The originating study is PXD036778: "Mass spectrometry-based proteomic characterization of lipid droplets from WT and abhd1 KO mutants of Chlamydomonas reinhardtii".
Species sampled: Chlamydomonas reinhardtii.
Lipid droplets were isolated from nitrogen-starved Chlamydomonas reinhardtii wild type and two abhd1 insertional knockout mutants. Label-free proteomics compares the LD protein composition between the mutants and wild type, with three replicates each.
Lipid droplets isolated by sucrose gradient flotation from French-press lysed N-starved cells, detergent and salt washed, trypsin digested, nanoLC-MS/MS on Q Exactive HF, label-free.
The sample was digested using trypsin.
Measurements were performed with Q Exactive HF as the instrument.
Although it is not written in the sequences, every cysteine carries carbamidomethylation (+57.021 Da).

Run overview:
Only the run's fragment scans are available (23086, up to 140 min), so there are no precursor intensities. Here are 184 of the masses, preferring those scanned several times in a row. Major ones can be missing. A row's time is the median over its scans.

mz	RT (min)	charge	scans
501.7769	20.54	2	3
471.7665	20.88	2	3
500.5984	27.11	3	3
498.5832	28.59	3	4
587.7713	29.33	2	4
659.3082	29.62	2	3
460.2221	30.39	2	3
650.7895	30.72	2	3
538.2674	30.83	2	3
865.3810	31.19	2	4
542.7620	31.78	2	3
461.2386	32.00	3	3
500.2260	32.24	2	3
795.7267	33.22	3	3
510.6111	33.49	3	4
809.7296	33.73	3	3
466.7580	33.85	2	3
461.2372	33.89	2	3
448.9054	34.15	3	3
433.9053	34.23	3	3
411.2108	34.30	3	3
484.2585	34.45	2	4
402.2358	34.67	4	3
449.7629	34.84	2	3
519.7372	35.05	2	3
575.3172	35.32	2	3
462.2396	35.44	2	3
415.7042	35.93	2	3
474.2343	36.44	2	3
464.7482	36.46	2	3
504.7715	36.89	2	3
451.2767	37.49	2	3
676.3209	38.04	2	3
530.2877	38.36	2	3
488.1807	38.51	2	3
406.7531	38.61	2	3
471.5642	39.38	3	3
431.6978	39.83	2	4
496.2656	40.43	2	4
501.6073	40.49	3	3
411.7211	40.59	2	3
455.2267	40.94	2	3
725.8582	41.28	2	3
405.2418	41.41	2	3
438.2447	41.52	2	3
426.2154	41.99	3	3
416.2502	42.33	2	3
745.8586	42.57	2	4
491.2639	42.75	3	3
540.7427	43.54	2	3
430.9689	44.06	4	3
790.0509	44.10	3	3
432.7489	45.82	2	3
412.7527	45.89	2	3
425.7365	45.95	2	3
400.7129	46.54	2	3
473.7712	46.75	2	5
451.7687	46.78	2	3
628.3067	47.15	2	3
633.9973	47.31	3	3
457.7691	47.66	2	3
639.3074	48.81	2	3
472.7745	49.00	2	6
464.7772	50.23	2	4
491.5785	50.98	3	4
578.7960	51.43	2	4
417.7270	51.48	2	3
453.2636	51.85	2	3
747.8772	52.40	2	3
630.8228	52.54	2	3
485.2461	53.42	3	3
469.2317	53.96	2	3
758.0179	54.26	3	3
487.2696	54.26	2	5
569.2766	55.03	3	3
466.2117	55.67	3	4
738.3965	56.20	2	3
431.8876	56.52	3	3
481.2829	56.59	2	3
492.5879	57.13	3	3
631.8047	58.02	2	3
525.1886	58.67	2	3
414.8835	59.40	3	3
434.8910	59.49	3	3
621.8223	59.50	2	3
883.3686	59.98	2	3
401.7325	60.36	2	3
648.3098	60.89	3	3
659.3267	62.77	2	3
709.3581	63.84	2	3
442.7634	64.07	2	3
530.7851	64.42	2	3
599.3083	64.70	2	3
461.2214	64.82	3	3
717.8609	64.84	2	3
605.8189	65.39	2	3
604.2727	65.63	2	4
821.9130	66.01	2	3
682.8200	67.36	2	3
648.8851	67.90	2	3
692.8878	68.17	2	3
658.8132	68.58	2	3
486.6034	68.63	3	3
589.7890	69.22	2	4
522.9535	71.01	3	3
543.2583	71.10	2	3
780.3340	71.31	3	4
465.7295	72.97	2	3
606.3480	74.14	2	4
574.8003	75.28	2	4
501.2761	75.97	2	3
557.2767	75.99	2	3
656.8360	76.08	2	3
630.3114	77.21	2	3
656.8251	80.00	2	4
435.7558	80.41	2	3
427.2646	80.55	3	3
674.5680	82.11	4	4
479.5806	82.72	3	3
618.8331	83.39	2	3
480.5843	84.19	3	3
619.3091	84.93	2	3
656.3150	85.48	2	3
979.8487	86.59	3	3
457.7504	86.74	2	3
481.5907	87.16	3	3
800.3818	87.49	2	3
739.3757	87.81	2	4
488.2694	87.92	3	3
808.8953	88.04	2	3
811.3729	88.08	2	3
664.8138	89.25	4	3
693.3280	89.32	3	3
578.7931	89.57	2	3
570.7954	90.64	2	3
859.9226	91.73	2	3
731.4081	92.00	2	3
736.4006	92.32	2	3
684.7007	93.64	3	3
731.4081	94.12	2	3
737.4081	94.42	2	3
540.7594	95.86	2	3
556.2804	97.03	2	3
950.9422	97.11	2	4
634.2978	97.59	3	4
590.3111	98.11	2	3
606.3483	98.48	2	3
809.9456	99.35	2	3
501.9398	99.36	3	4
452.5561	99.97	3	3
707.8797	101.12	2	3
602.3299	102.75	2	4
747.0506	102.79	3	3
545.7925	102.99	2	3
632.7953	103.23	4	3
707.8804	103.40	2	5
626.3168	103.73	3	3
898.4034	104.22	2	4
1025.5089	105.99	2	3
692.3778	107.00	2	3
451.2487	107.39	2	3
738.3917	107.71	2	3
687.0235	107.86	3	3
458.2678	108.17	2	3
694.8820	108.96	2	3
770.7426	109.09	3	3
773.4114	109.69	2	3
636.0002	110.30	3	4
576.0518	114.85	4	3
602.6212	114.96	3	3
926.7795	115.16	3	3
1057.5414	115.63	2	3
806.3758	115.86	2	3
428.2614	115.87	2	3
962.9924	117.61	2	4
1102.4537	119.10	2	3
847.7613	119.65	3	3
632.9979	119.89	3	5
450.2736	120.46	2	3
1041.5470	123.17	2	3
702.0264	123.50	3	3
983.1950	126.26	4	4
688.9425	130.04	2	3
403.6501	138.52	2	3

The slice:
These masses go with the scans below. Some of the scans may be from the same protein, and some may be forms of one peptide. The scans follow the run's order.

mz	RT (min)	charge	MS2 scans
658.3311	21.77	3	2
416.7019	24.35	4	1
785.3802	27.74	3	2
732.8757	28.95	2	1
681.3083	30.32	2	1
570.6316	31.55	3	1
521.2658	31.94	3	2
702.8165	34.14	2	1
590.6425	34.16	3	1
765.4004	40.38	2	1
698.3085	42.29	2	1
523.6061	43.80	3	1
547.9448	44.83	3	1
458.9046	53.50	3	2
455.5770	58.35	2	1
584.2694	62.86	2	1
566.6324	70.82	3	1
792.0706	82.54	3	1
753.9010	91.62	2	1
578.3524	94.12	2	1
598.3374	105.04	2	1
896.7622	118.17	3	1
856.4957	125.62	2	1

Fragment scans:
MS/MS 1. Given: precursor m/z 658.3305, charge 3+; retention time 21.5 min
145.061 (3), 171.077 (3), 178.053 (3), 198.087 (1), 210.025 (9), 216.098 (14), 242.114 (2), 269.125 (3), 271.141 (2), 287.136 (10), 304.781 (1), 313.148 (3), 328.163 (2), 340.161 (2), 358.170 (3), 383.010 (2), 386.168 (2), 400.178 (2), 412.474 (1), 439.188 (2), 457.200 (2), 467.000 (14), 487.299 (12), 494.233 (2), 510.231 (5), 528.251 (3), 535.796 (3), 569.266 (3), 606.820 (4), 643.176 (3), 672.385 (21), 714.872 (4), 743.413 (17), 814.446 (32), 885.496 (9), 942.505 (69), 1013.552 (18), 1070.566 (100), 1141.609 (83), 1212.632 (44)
Ions assigned: [(487.299, "y4"), (672.385, "y6"), (743.413, "y7"), (814.446, "y8"), (885.496, "y9"), (942.505, "y10"), (1013.552, "y11"), (1070.566, "y12"), (535.796, "y12++"), (1141.609, "y13"), (1212.632, "y14"), (606.820, "y14++"), (145.061, "b2"), (216.098, "b3"), (287.136, "b4"), (358.170, "b5"), (198.087, "b3-H2O"), (269.125, "b4-H2O"), (340.161, "b5-H2O"), (528.251, "b7-H2O"), (271.141, "internal GAAA"), (313.148, "internal QPS"), (328.163, "internal AAGQ")]
Top candidate: SGAAASTSGAAAGAGAAAGQPSKR (99%)
From: peptidylprolyl isomerase (CHLRE_02g092250v5, A0A2K3E1B6)

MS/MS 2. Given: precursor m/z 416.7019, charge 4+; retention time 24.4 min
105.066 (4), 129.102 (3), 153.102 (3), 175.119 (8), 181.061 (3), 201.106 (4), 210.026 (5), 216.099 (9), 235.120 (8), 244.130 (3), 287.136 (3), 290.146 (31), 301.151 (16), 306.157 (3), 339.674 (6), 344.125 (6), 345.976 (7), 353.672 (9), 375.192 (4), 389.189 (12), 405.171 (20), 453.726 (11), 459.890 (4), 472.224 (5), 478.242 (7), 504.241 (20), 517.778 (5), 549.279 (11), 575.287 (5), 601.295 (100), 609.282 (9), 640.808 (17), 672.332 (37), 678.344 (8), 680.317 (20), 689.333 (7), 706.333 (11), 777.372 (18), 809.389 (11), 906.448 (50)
Ions assigned: [(175.119, "y1"), (290.146, "y2"), (405.171, "y3"), (504.241, "y4"), (601.295, "y5"), (301.151, "y5++"), (672.332, "y6"), (809.389, "y7"), (906.448, "y8"), (453.726, "y8++"), (517.778, "y9++"), (575.287, "y10++"), (640.808, "y11++"), (689.333, "y12++"), (459.890, "y12+++"), (216.099, "b2"), (287.136, "b3"), (235.120, "internal PH"), (244.130, "internal DK"), (306.157, "internal PHA"), (344.125, "internal PMD"), (472.224, "internal PMDK"), (478.242, "internal DKPH"), (706.333, "internal PMDKPH")]
Top candidate: SQAPMDKPHAPVDDR (99%)
From: F-ATPase protein 6 (ATP6, Q8H2C1)

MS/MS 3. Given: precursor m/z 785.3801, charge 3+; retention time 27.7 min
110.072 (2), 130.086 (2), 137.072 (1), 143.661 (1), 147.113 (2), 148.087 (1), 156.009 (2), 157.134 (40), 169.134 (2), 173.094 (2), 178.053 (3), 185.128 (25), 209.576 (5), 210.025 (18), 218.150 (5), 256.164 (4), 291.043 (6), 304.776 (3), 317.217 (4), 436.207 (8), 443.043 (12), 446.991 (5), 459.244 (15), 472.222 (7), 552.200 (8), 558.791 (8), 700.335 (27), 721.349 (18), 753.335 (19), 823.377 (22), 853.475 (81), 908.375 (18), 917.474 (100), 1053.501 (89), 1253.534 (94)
Ions assigned: [(147.113, "y1"), (218.150, "y2"), (317.217, "y3"), (721.349, "y6"), (917.474, "y8"), (459.244, "y8++"), (185.128, "b2"), (256.164, "b3"), (130.086, "y1-NH3"), (853.475, "y8-CH4SO"), (157.134, "a2"), (700.335, "internal PVM(ox)EQV"), (110.072, "Imm-H")]
Top candidate: AIATEEHDNKQAEPVM(ox)EQVAK (90%)
From: peptidylprolyl isomerase (CHLRE_02g092250v5, A0A2K3E1B6)

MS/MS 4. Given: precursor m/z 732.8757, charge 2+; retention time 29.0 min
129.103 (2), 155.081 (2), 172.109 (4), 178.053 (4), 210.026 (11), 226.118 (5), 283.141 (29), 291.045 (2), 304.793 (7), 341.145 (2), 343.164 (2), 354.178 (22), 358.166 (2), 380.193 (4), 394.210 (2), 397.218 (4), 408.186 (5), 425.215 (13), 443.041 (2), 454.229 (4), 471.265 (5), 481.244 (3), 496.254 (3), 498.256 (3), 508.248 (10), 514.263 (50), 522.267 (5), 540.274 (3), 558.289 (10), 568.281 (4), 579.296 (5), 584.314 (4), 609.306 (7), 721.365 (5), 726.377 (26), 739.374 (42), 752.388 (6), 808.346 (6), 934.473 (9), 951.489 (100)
Ions assigned: [(514.263, "y6"), (739.374, "y9"), (343.164, "b3"), (558.289, "b5"), (726.377, "b7"), (951.489, "b10"), (568.281, "y7-NH3"), (454.229, "b4-NH3"), (540.274, "b5-H2O"), (934.473, "b10-NH3"), (155.081, "internal PG"), (226.118, "internal APG"), (283.141, "internal PGQ"), (354.178, "internal APGQ"), (380.193, "internal PGAPG"), (394.210, "internal PAPGA"), (425.215, "internal PGQAA")]
Top candidate: IN(deam)NKSPAPGAPGQAAA (50%); alternatively INN(deam)KSPAPGAPGQAAA (35%)
From: RING-type E3 ubiquitin transferase (CHLRE_03g173900v5, A8IE95)

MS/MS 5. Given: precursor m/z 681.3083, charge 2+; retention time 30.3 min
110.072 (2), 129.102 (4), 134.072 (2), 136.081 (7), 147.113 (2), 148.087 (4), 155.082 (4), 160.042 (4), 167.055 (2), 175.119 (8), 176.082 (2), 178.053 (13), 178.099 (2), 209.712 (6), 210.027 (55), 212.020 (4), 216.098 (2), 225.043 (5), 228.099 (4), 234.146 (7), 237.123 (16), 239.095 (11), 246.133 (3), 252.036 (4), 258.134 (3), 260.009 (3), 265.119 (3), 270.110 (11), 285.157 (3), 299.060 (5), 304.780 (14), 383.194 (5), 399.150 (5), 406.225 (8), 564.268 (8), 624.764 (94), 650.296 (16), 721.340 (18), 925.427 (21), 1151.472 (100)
Ions assigned: [(147.113, "y1"), (234.146, "y2"), (406.225, "y4"), (650.296, "y6"), (721.340, "y7"), (1151.472, "y11"), (624.764, "y12++"), (383.194, "b4"), (129.102, "y1-H2O"), (155.082, "internal PG"), (270.110, "internal PGD"), (399.150, "internal PGDE")]
Top candidate: LPGDEEAEDATSK (99%)
From: Uncharacterized protein (CHLRE_03g164700v5, A0A2K3DWN5)

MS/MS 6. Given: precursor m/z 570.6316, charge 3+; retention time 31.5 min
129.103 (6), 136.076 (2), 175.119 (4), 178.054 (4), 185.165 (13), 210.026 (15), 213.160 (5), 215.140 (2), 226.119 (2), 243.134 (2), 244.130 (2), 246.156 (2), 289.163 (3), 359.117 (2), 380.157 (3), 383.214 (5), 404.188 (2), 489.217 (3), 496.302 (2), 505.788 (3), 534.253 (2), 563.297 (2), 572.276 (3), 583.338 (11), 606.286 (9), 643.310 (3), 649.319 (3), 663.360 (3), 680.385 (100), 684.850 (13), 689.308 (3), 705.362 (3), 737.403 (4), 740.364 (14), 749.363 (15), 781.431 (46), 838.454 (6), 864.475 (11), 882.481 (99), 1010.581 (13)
Ions assigned: [(175.119, "y1"), (246.156, "y2"), (383.214, "y3"), (496.302, "y4"), (583.338, "y5"), (680.385, "y6"), (781.431, "y7"), (882.481, "y8"), (1010.581, "y9"), (505.788, "y9++"), (563.297, "y10++"), (649.319, "y12++"), (684.850, "y13++"), (749.363, "y14++"), (213.160, "b2"), (663.360, "y6-NH3"), (864.475, "y8-H2O"), (740.364, "y14-H2O++"), (185.165, "a2"), (215.140, "internal LE-CO"), (243.134, "internal LE"), (244.130, "internal DK"), (359.117, "internal AGDD")]
Top candidate: VLEAGDDKTTPSLHAR (99%)
From: peptidylprolyl isomerase (CHLRE_02g092250v5, A0A2K3E1B6)

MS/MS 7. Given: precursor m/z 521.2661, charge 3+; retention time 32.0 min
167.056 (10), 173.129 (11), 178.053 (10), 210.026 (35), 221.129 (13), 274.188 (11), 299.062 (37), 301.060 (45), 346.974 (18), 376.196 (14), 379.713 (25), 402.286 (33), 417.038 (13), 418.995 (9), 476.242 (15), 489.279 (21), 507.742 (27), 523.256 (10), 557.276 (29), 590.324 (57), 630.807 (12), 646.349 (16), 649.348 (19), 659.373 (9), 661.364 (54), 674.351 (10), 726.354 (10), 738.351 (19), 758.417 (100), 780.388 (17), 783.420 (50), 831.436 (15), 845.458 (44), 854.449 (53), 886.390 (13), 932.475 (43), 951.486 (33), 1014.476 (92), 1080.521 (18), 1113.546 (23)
Ions assigned: [(402.286, "y3"), (646.349, "y5"), (783.420, "y6"), (854.449, "y7"), (1014.476, "y8"), (507.742, "y8++"), (1113.546, "y9"), (557.276, "y9++"), (630.807, "y10++"), (173.129, "a2")]
Top candidate: VTTFVCAHEDVRK (99%)
From: RING-type E3 ubiquitin transferase (CHLRE_03g173900v5, A8IE95)

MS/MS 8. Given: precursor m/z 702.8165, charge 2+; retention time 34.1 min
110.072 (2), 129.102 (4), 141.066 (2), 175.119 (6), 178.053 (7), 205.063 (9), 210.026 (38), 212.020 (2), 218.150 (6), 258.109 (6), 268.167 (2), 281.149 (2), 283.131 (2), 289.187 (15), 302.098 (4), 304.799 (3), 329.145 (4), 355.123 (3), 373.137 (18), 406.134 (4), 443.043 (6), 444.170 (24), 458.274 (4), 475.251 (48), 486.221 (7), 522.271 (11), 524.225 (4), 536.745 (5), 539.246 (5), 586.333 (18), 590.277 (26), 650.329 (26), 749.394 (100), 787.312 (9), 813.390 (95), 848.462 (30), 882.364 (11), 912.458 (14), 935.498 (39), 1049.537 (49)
Ions assigned: [(175.119, "y1"), (522.271, "y4"), (650.329, "y5"), (813.390, "y6"), (912.458, "y7"), (205.063, "b2"), (406.134, "b4"), (458.274, "y4-CH4SO"), (586.333, "y5-CH4SO"), (749.394, "y6-CH4SO"), (848.462, "y7-CH4SO"), (935.498, "y8-CH4SO"), (1049.537, "y9-CH4SO"), (141.066, "b2-CH4SO")]
Top candidate: M(ox)GSNSVYQSM(ox)LR (99%)
From: Uncharacterized protein (CHLRE_06g260200v5, A8HXK7)

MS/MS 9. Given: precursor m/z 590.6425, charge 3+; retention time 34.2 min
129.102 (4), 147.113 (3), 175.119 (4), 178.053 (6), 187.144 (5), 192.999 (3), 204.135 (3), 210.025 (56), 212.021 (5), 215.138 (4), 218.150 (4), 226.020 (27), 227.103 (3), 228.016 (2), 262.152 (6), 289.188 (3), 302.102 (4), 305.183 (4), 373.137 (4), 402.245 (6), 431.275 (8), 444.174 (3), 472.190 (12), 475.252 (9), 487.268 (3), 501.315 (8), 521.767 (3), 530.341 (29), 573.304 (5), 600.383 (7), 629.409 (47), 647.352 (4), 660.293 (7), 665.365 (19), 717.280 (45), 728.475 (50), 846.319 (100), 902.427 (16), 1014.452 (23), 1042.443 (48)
Ions assigned: [(147.113, "y1"), (431.275, "y4"), (530.341, "y5"), (629.409, "y6"), (728.475, "y7"), (717.280, "b6"), (846.319, "b7"), (472.190, "b8++"), (1042.443, "b9"), (129.102, "y1-H2O"), (1014.452, "a9"), (227.103, "internal EP")]
Top candidate: NDRDTDEPVVVVAGRK (99%)
From: peptidylprolyl isomerase (CHLRE_02g092250v5, A0A2K3E1B6)

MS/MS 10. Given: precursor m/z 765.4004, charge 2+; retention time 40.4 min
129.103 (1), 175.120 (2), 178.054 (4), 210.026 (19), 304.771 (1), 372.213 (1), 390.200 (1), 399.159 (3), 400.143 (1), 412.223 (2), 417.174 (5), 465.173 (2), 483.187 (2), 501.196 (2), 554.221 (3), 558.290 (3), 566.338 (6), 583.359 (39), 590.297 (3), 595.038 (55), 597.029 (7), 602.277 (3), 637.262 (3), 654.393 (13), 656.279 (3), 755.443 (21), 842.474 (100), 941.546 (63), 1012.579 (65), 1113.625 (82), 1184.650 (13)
Ions assigned: [(175.120, "y1"), (583.359, "y5"), (654.393, "y6"), (755.443, "y7"), (842.474, "y8"), (941.546, "y9"), (1012.579, "y10"), (1113.625, "y11"), (1184.650, "y12"), (417.174, "b5"), (566.338, "y5-NH3"), (399.159, "b5-H2O"), (400.143, "b5-NH3"), (501.196, "b6-NH3")]
Top candidate: SSGNATAVSTAPPITR (99%)
From: NADPH--hemoprotein reductase (CHLRE_01g039350v5, A0A2K3E7B7)

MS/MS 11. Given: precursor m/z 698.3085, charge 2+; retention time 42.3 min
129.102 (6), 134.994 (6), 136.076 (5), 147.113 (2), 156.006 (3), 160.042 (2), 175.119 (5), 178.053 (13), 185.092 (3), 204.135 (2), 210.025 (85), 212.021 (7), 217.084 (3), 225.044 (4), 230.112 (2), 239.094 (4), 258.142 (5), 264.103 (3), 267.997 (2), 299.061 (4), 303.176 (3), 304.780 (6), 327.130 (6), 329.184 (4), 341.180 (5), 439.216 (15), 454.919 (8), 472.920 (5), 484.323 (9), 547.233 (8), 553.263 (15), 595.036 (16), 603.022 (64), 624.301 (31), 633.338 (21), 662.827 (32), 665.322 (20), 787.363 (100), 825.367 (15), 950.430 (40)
Ions assigned: [(147.113, "y1"), (439.216, "y3"), (553.263, "y4"), (624.301, "y5"), (787.363, "y6"), (950.430, "y7"), (230.112, "b3"), (129.102, "y1-H2O"), (258.142, "y2-H2O"), (327.130, "b4-H2O"), (136.076, "Imm-Y")]
Top candidate: AGTDTYYANYEK (99%)
From: Uncharacterized protein (CHLRE_03g161750v5, A8IFY7)

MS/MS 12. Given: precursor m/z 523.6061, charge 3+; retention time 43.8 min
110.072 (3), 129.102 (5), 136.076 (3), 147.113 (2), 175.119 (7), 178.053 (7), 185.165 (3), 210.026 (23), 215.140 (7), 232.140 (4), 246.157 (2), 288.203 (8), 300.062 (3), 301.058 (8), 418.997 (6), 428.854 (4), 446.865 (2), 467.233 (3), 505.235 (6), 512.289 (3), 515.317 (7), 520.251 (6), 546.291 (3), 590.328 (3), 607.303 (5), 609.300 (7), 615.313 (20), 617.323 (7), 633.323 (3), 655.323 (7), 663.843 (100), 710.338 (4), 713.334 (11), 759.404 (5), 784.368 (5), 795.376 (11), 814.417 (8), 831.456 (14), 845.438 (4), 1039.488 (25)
Ions assigned: [(175.119, "y1"), (288.203, "y2"), (546.291, "y4"), (617.323, "y5"), (845.438, "y7"), (615.313, "y10++"), (663.843, "y11++"), (655.323, "y11-NH3++"), (215.140, "a2")]
Top candidate: LEPNNREVAEELR (99%)
From: peptidylprolyl isomerase (CHLRE_02g092250v5, A0A2K3E1B6)

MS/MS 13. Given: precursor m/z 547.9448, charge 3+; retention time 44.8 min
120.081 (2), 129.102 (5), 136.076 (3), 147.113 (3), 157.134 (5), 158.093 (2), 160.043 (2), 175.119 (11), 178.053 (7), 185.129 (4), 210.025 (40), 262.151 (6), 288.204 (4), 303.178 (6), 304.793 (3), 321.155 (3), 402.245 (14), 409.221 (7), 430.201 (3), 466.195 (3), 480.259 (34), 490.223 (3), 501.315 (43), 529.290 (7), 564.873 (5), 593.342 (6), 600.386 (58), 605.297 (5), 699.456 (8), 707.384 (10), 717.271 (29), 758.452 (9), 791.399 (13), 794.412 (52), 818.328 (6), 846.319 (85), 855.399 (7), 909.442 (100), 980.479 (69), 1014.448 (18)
Compared with scan 9, the neutral mass is about 128.09 Da lighter. Recurring here: that scan's b6 and b7. Moved by the same mass: scan 9's y4 to 303.178 (y3 here), y5 to 402.245 (y4 here), y6 to 501.315 (y5 here), y7 to 600.386 (y6 here).
Ions assigned: [(175.119, "y1"), (303.178, "y3"), (402.245, "y4"), (501.315, "y5"), (600.386, "y6"), (699.456, "y7"), (717.271, "b6"), (846.319, "b7"), (158.093, "y1-NH3"), (818.328, "a7")]
Top candidate: NDRDTDEPVVVVAGR (99%)
From: peptidylprolyl isomerase (CHLRE_02g092250v5, A0A2K3E1B6)

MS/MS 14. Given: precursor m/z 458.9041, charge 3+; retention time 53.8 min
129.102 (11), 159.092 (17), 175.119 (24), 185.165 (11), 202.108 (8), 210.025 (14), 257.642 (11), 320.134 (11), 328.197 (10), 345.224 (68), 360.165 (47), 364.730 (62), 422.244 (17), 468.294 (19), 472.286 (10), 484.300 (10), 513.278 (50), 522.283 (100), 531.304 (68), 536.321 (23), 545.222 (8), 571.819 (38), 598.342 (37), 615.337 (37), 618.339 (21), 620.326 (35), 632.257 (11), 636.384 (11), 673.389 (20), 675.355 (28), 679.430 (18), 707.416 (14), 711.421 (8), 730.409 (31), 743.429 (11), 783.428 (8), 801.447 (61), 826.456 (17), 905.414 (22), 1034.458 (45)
Ions assigned: [(175.119, "y1"), (345.224, "y3"), (531.304, "y4"), (618.339, "y5"), (675.355, "y6"), (905.414, "y8"), (1034.458, "y9"), (328.197, "y3-NH3"), (257.642, "y4-NH3++"), (185.165, "a2"), (159.092, "Imm-W")]
Top candidate: LVKEDDGSWGLR (99%)
From: RING-type E3 ubiquitin transferase (CHLRE_03g173900v5, A8IE95)

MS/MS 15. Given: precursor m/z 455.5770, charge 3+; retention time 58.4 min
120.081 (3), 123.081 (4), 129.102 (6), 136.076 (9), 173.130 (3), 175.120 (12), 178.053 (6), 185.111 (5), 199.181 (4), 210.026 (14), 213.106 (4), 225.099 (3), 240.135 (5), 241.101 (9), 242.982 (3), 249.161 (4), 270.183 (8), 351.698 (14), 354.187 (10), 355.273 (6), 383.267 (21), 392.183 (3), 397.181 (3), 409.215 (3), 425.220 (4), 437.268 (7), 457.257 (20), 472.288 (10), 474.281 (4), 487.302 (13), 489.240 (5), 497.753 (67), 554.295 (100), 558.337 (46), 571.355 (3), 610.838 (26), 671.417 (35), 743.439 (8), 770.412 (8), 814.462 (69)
Ions assigned: [(175.120, "y1"), (351.698, "y5++"), (497.753, "y7++"), (554.295, "y8++"), (610.838, "y9++"), (489.240, "y7-NH3++"), (240.135, "b3-H2O"), (136.076, "Imm-Y")]
Top candidate: GSLLYEERLER (99%)
From: peptidylprolyl isomerase (CHLRE_02g092250v5, A0A2K3E1B6)

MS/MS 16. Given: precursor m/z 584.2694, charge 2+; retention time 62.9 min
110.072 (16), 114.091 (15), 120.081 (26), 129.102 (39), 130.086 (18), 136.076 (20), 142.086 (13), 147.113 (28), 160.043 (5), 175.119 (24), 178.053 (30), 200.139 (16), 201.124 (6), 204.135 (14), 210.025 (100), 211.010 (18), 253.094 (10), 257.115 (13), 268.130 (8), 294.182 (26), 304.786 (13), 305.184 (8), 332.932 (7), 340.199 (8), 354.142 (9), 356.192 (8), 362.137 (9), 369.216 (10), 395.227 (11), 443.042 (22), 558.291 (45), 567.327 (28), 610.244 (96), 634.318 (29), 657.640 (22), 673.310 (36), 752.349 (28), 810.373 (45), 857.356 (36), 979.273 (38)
Ions assigned: [(147.113, "y1"), (294.182, "y2"), (395.227, "y3"), (558.291, "y4"), (673.310, "y5"), (810.373, "y6"), (142.086, "b1"), (257.115, "b2"), (610.244, "b5"), (129.102, "y1-H2O"), (130.086, "y1-NH3"), (114.091, "a1"), (253.094, "internal HD"), (354.142, "internal DTH"), (110.072, "Imm-H"), (120.081, "Imm-F"), (136.076, "Imm-Y")]
Top candidate: (ac)-VDTHDYTFK (99%)
From: Uncharacterized protein (CHLRE_11g482900v5, A8J7A7)

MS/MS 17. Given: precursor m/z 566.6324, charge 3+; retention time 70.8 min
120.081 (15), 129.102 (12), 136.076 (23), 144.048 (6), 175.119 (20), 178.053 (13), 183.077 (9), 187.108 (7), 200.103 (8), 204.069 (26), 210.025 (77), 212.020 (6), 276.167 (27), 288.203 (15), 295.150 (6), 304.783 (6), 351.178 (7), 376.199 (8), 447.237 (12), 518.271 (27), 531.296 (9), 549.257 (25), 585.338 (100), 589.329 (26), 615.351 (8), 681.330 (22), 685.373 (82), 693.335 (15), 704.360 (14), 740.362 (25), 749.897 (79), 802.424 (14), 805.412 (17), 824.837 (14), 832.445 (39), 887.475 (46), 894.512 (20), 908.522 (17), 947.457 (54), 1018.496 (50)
Ions assigned: [(175.119, "y1"), (276.167, "y2"), (589.329, "y5"), (704.360, "y6"), (585.338, "y10++"), (685.373, "y12++"), (749.897, "y13++"), (200.103, "b2"), (805.412, "y14-NH3++"), (183.077, "b2-NH3")]
Top candidate: AQEAEPVLRDALETR (98%)
From: AAA+ ATPase domain-containing protein (CHLRE_17g747247v5, A0A2K3CS49)

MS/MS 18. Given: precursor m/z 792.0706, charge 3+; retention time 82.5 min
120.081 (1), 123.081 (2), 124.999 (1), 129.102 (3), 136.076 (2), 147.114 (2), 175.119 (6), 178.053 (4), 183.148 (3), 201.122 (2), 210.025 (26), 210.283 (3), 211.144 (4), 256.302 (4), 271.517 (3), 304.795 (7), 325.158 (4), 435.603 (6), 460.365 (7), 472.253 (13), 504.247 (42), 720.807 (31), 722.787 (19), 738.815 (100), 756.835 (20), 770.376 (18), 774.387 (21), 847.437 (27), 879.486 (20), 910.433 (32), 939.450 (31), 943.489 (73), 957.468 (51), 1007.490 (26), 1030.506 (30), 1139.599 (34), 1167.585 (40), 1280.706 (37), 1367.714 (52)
Ions assigned: [(147.114, "y1"), (910.433, "y8"), (1007.490, "y9"), (504.247, "y9++"), (957.468, "b9"), (1167.585, "b11"), (1280.706, "b12"), (1367.714, "b13"), (129.102, "y1-H2O"), (943.489, "y9-CH4SO"), (939.450, "b9-H2O"), (1139.599, "a11")]
Top candidate: VLGREEDGTPILSPPVVM(ox)SM(ox)SK (90%)
From: Ysc84 actin-binding domain-containing protein (CHLRE_12g541400v5, A0A2K3D6V9)

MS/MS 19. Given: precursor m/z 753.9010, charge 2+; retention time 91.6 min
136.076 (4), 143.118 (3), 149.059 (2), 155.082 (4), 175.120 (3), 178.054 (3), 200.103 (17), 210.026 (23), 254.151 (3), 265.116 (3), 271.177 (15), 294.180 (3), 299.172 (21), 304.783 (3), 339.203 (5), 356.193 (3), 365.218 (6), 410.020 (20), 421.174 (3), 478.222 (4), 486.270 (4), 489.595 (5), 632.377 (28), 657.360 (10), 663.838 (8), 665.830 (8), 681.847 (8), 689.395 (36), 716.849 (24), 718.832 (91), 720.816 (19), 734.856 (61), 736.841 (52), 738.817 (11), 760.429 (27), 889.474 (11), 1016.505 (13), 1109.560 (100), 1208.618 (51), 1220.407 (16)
Ions assigned: [(294.180, "y2"), (365.218, "y3"), (632.377, "y6"), (689.395, "y7"), (760.429, "y8"), (889.474, "y9"), (1109.560, "y11"), (1208.618, "y12"), (200.103, "b3"), (299.172, "b4"), (271.177, "a4"), (155.082, "internal GP"), (339.203, "internal PGIA"), (421.174, "internal GYEA"), (486.270, "internal PGIAF"), (136.076, "Imm-Y")]
Top candidate: GAAVVGYEAGPGIAFK (99%)
From: Ysc84 actin-binding domain-containing protein (CHLRE_12g541400v5, A0A2K3D6V9)

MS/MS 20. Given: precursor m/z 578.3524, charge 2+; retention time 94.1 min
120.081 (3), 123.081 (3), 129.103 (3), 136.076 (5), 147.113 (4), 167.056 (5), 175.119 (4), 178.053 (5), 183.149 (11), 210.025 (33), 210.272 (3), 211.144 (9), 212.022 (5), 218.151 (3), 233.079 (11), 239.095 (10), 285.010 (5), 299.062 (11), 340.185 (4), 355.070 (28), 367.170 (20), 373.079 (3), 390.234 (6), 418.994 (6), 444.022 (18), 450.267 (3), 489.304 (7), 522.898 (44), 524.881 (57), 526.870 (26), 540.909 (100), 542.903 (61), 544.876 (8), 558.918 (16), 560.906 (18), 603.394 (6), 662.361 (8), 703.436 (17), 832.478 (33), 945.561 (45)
Ions assigned: [(147.113, "y1"), (218.151, "y2"), (390.234, "y4"), (489.304, "y5"), (703.436, "y7"), (832.478, "y8"), (945.561, "y9"), (211.144, "b2"), (129.103, "y1-H2O"), (183.149, "a2"), (340.185, "internal PLE")]
Top candidate: LPLETIVTAAK (99%)
From: AAA+ ATPase domain-containing protein (CHLRE_17g747247v5, A0A2K3CS49)

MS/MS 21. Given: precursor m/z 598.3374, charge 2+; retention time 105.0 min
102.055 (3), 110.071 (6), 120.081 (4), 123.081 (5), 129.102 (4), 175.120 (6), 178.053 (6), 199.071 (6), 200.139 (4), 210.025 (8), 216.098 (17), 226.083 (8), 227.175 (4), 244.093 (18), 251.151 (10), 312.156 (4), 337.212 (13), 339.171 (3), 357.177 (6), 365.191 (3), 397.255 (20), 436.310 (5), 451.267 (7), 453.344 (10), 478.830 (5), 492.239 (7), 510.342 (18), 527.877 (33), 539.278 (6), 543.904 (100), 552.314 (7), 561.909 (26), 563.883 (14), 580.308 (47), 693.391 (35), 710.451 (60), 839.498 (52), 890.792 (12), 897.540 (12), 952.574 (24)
Ions assigned: [(397.255, "y3"), (510.342, "y4"), (710.451, "y6"), (839.498, "y7"), (952.574, "y8"), (244.093, "b2"), (357.177, "b3"), (129.102, "y1-H2O"), (226.083, "b2-H2O"), (339.171, "b3-H2O"), (216.098, "a2"), (451.267, "internal SLLH"), (102.055, "Imm-E"), (110.071, "Imm-H")]
Top candidate: NEIESLLHIK (99%)
From: RING-type E3 ubiquitin transferase (CHLRE_03g173900v5, A8IE95)

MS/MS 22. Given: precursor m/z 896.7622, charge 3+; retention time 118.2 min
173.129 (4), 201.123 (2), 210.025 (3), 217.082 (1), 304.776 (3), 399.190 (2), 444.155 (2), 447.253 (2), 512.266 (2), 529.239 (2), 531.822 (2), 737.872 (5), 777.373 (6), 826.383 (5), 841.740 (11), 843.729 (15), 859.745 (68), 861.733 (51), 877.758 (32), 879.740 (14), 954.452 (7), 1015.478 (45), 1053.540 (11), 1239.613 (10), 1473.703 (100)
Ions assigned: [(954.452, "y8"), (1053.540, "y9"), (1239.613, "y10"), (1473.703, "y12"), (1015.478, "y17++"), (201.123, "b2"), (399.190, "b4-H2O"), (512.266, "b5-H2O"), (173.129, "a2"), (217.082, "internal ES"), (444.155, "internal EPGC")]
Top candidate: SLESLEPGCELPHWVQSQTTYAR (90%)
From: RING-type E3 ubiquitin transferase (CHLRE_03g173900v5, A8IE95)

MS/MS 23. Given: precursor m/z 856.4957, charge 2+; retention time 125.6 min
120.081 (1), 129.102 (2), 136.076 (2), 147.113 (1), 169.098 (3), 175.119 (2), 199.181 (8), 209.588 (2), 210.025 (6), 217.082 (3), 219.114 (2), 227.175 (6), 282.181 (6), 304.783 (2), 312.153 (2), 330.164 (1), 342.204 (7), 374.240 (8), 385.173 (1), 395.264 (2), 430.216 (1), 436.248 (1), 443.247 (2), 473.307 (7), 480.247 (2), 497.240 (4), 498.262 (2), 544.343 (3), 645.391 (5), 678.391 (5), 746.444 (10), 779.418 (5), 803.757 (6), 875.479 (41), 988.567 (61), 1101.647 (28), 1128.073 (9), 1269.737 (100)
Ions assigned: [(147.113, "y1"), (374.240, "y4"), (473.307, "y5"), (544.343, "y6"), (645.391, "y7"), (746.444, "y8"), (875.479, "y9"), (988.567, "y10"), (1101.647, "y11"), (1269.737, "y13"), (227.175, "b2"), (342.204, "b3"), (443.247, "b4"), (129.102, "y1-H2O"), (199.181, "a2"), (169.098, "internal PA"), (217.082, "internal DT"), (282.181, "internal PAL"), (312.153, "internal LDT-H2O"), (330.164, "internal LDT"), (385.173, "internal DTPA"), (395.264, "internal PALL")]
Top candidate: ILDTPALLETTAVGGIK (99%)
From: Uncharacterized protein (CHLRE_11g482900v5, A8J7A7)

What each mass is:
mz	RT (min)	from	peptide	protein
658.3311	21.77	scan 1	SGAAASTSGAAAGAGAAAGQPSKR	peptidylprolyl isomerase (A0A2K3E1B6)
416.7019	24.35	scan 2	SQAPMDKPHAPVDDR	ATP6
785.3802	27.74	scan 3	AIATEEHDNKQAEPVM(ox)EQVAK	peptidylprolyl isomerase (A0A2K3E1B6)
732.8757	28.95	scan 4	IN(deam)NKSPAPGAPGQAAA (site uncertain)	RING-type E3 ubiquitin transferase (A8IE95)
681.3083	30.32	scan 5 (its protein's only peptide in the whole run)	LPGDEEAEDATSK	Uncharacterized protein (A0A2K3DWN5) (rests on one peptide)
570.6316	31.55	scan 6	VLEAGDDKTTPSLHAR	peptidylprolyl isomerase (A0A2K3E1B6)
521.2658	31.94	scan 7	VTTFVCAHEDVRK	RING-type E3 ubiquitin transferase (A8IE95)
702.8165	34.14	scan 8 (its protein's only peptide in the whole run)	M(ox)GSNSVYQSM(ox)LR	Uncharacterized protein (A8HXK7) (rests on one peptide)
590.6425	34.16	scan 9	NDRDTDEPVVVVAGRK	peptidylprolyl isomerase (A0A2K3E1B6)
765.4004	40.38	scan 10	SSGNATAVSTAPPITR	NADPH--hemoprotein reductase (A0A2K3E7B7)
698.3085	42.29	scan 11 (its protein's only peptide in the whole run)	AGTDTYYANYEK	Uncharacterized protein (A8IFY7) (rests on one peptide)
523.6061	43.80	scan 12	LEPNNREVAEELR	peptidylprolyl isomerase (A0A2K3E1B6)
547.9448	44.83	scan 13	NDRDTDEPVVVVAGR	peptidylprolyl isomerase (A0A2K3E1B6)
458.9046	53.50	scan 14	LVKEDDGSWGLR	RING-type E3 ubiquitin transferase (A8IE95)
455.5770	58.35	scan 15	GSLLYEERLER	peptidylprolyl isomerase (A0A2K3E1B6)
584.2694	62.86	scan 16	(ac)-VDTHDYTFK	Uncharacterized protein (A8J7A7)
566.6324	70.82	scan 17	AQEAEPVLRDALETR	AAA+ ATPase domain-containing protein (A0A2K3CS49)
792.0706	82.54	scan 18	VLGREEDGTPILSPPVVM(ox)SM(ox)SK	Ysc84 actin-binding domain-containing protein (A0A2K3D6V9)
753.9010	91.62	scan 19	GAAVVGYEAGPGIAFK	Ysc84 actin-binding domain-containing protein (A0A2K3D6V9)
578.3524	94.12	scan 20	LPLETIVTAAK	AAA+ ATPase domain-containing protein (A0A2K3CS49)
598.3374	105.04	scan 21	NEIESLLHIK	RING-type E3 ubiquitin transferase (A8IE95)
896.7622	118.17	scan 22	SLESLEPGCELPHWVQSQTTYAR	RING-type E3 ubiquitin transferase (A8IE95)
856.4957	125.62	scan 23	ILDTPALLETTAVGGIK	Uncharacterized protein (A8J7A7)

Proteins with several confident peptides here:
- Scans 1, 3, 6, 9, 12, 13 and 15: 7 peptides of peptidylprolyl isomerase (CHLRE_02g092250v5, A0A2K3E1B6). These scans cover residues 2-22, 74-89, 110-125, 196-206, 321-333 and 404-427 of its 499 residues.
- Scans 4, 7, 14, 21 and 22: 5 peptides of RING-type E3 ubiquitin transferase (CHLRE_03g173900v5, A8IE95). These scans cover residues 143-155, 228-262 and 343-368 of its 368 residues.
- Scans 16 and 23: 2 peptides of Uncharacterized protein (CHLRE_11g482900v5, A8J7A7). These scans cover residues 2-10 and 171-187 of its 202 residues.
- Scans 17 and 20: 2 peptides of AAA+ ATPase domain-containing protein (CHLRE_17g747247v5, A0A2K3CS49). These scans cover residues 1021-1031 and 1557-1571 of its 1846 residues.
- Scans 18 and 19: 2 peptides of Ysc84 actin-binding domain-containing protein (CHLRE_12g541400v5, A0A2K3D6V9). These scans cover residues 51-88 of its 234 residues.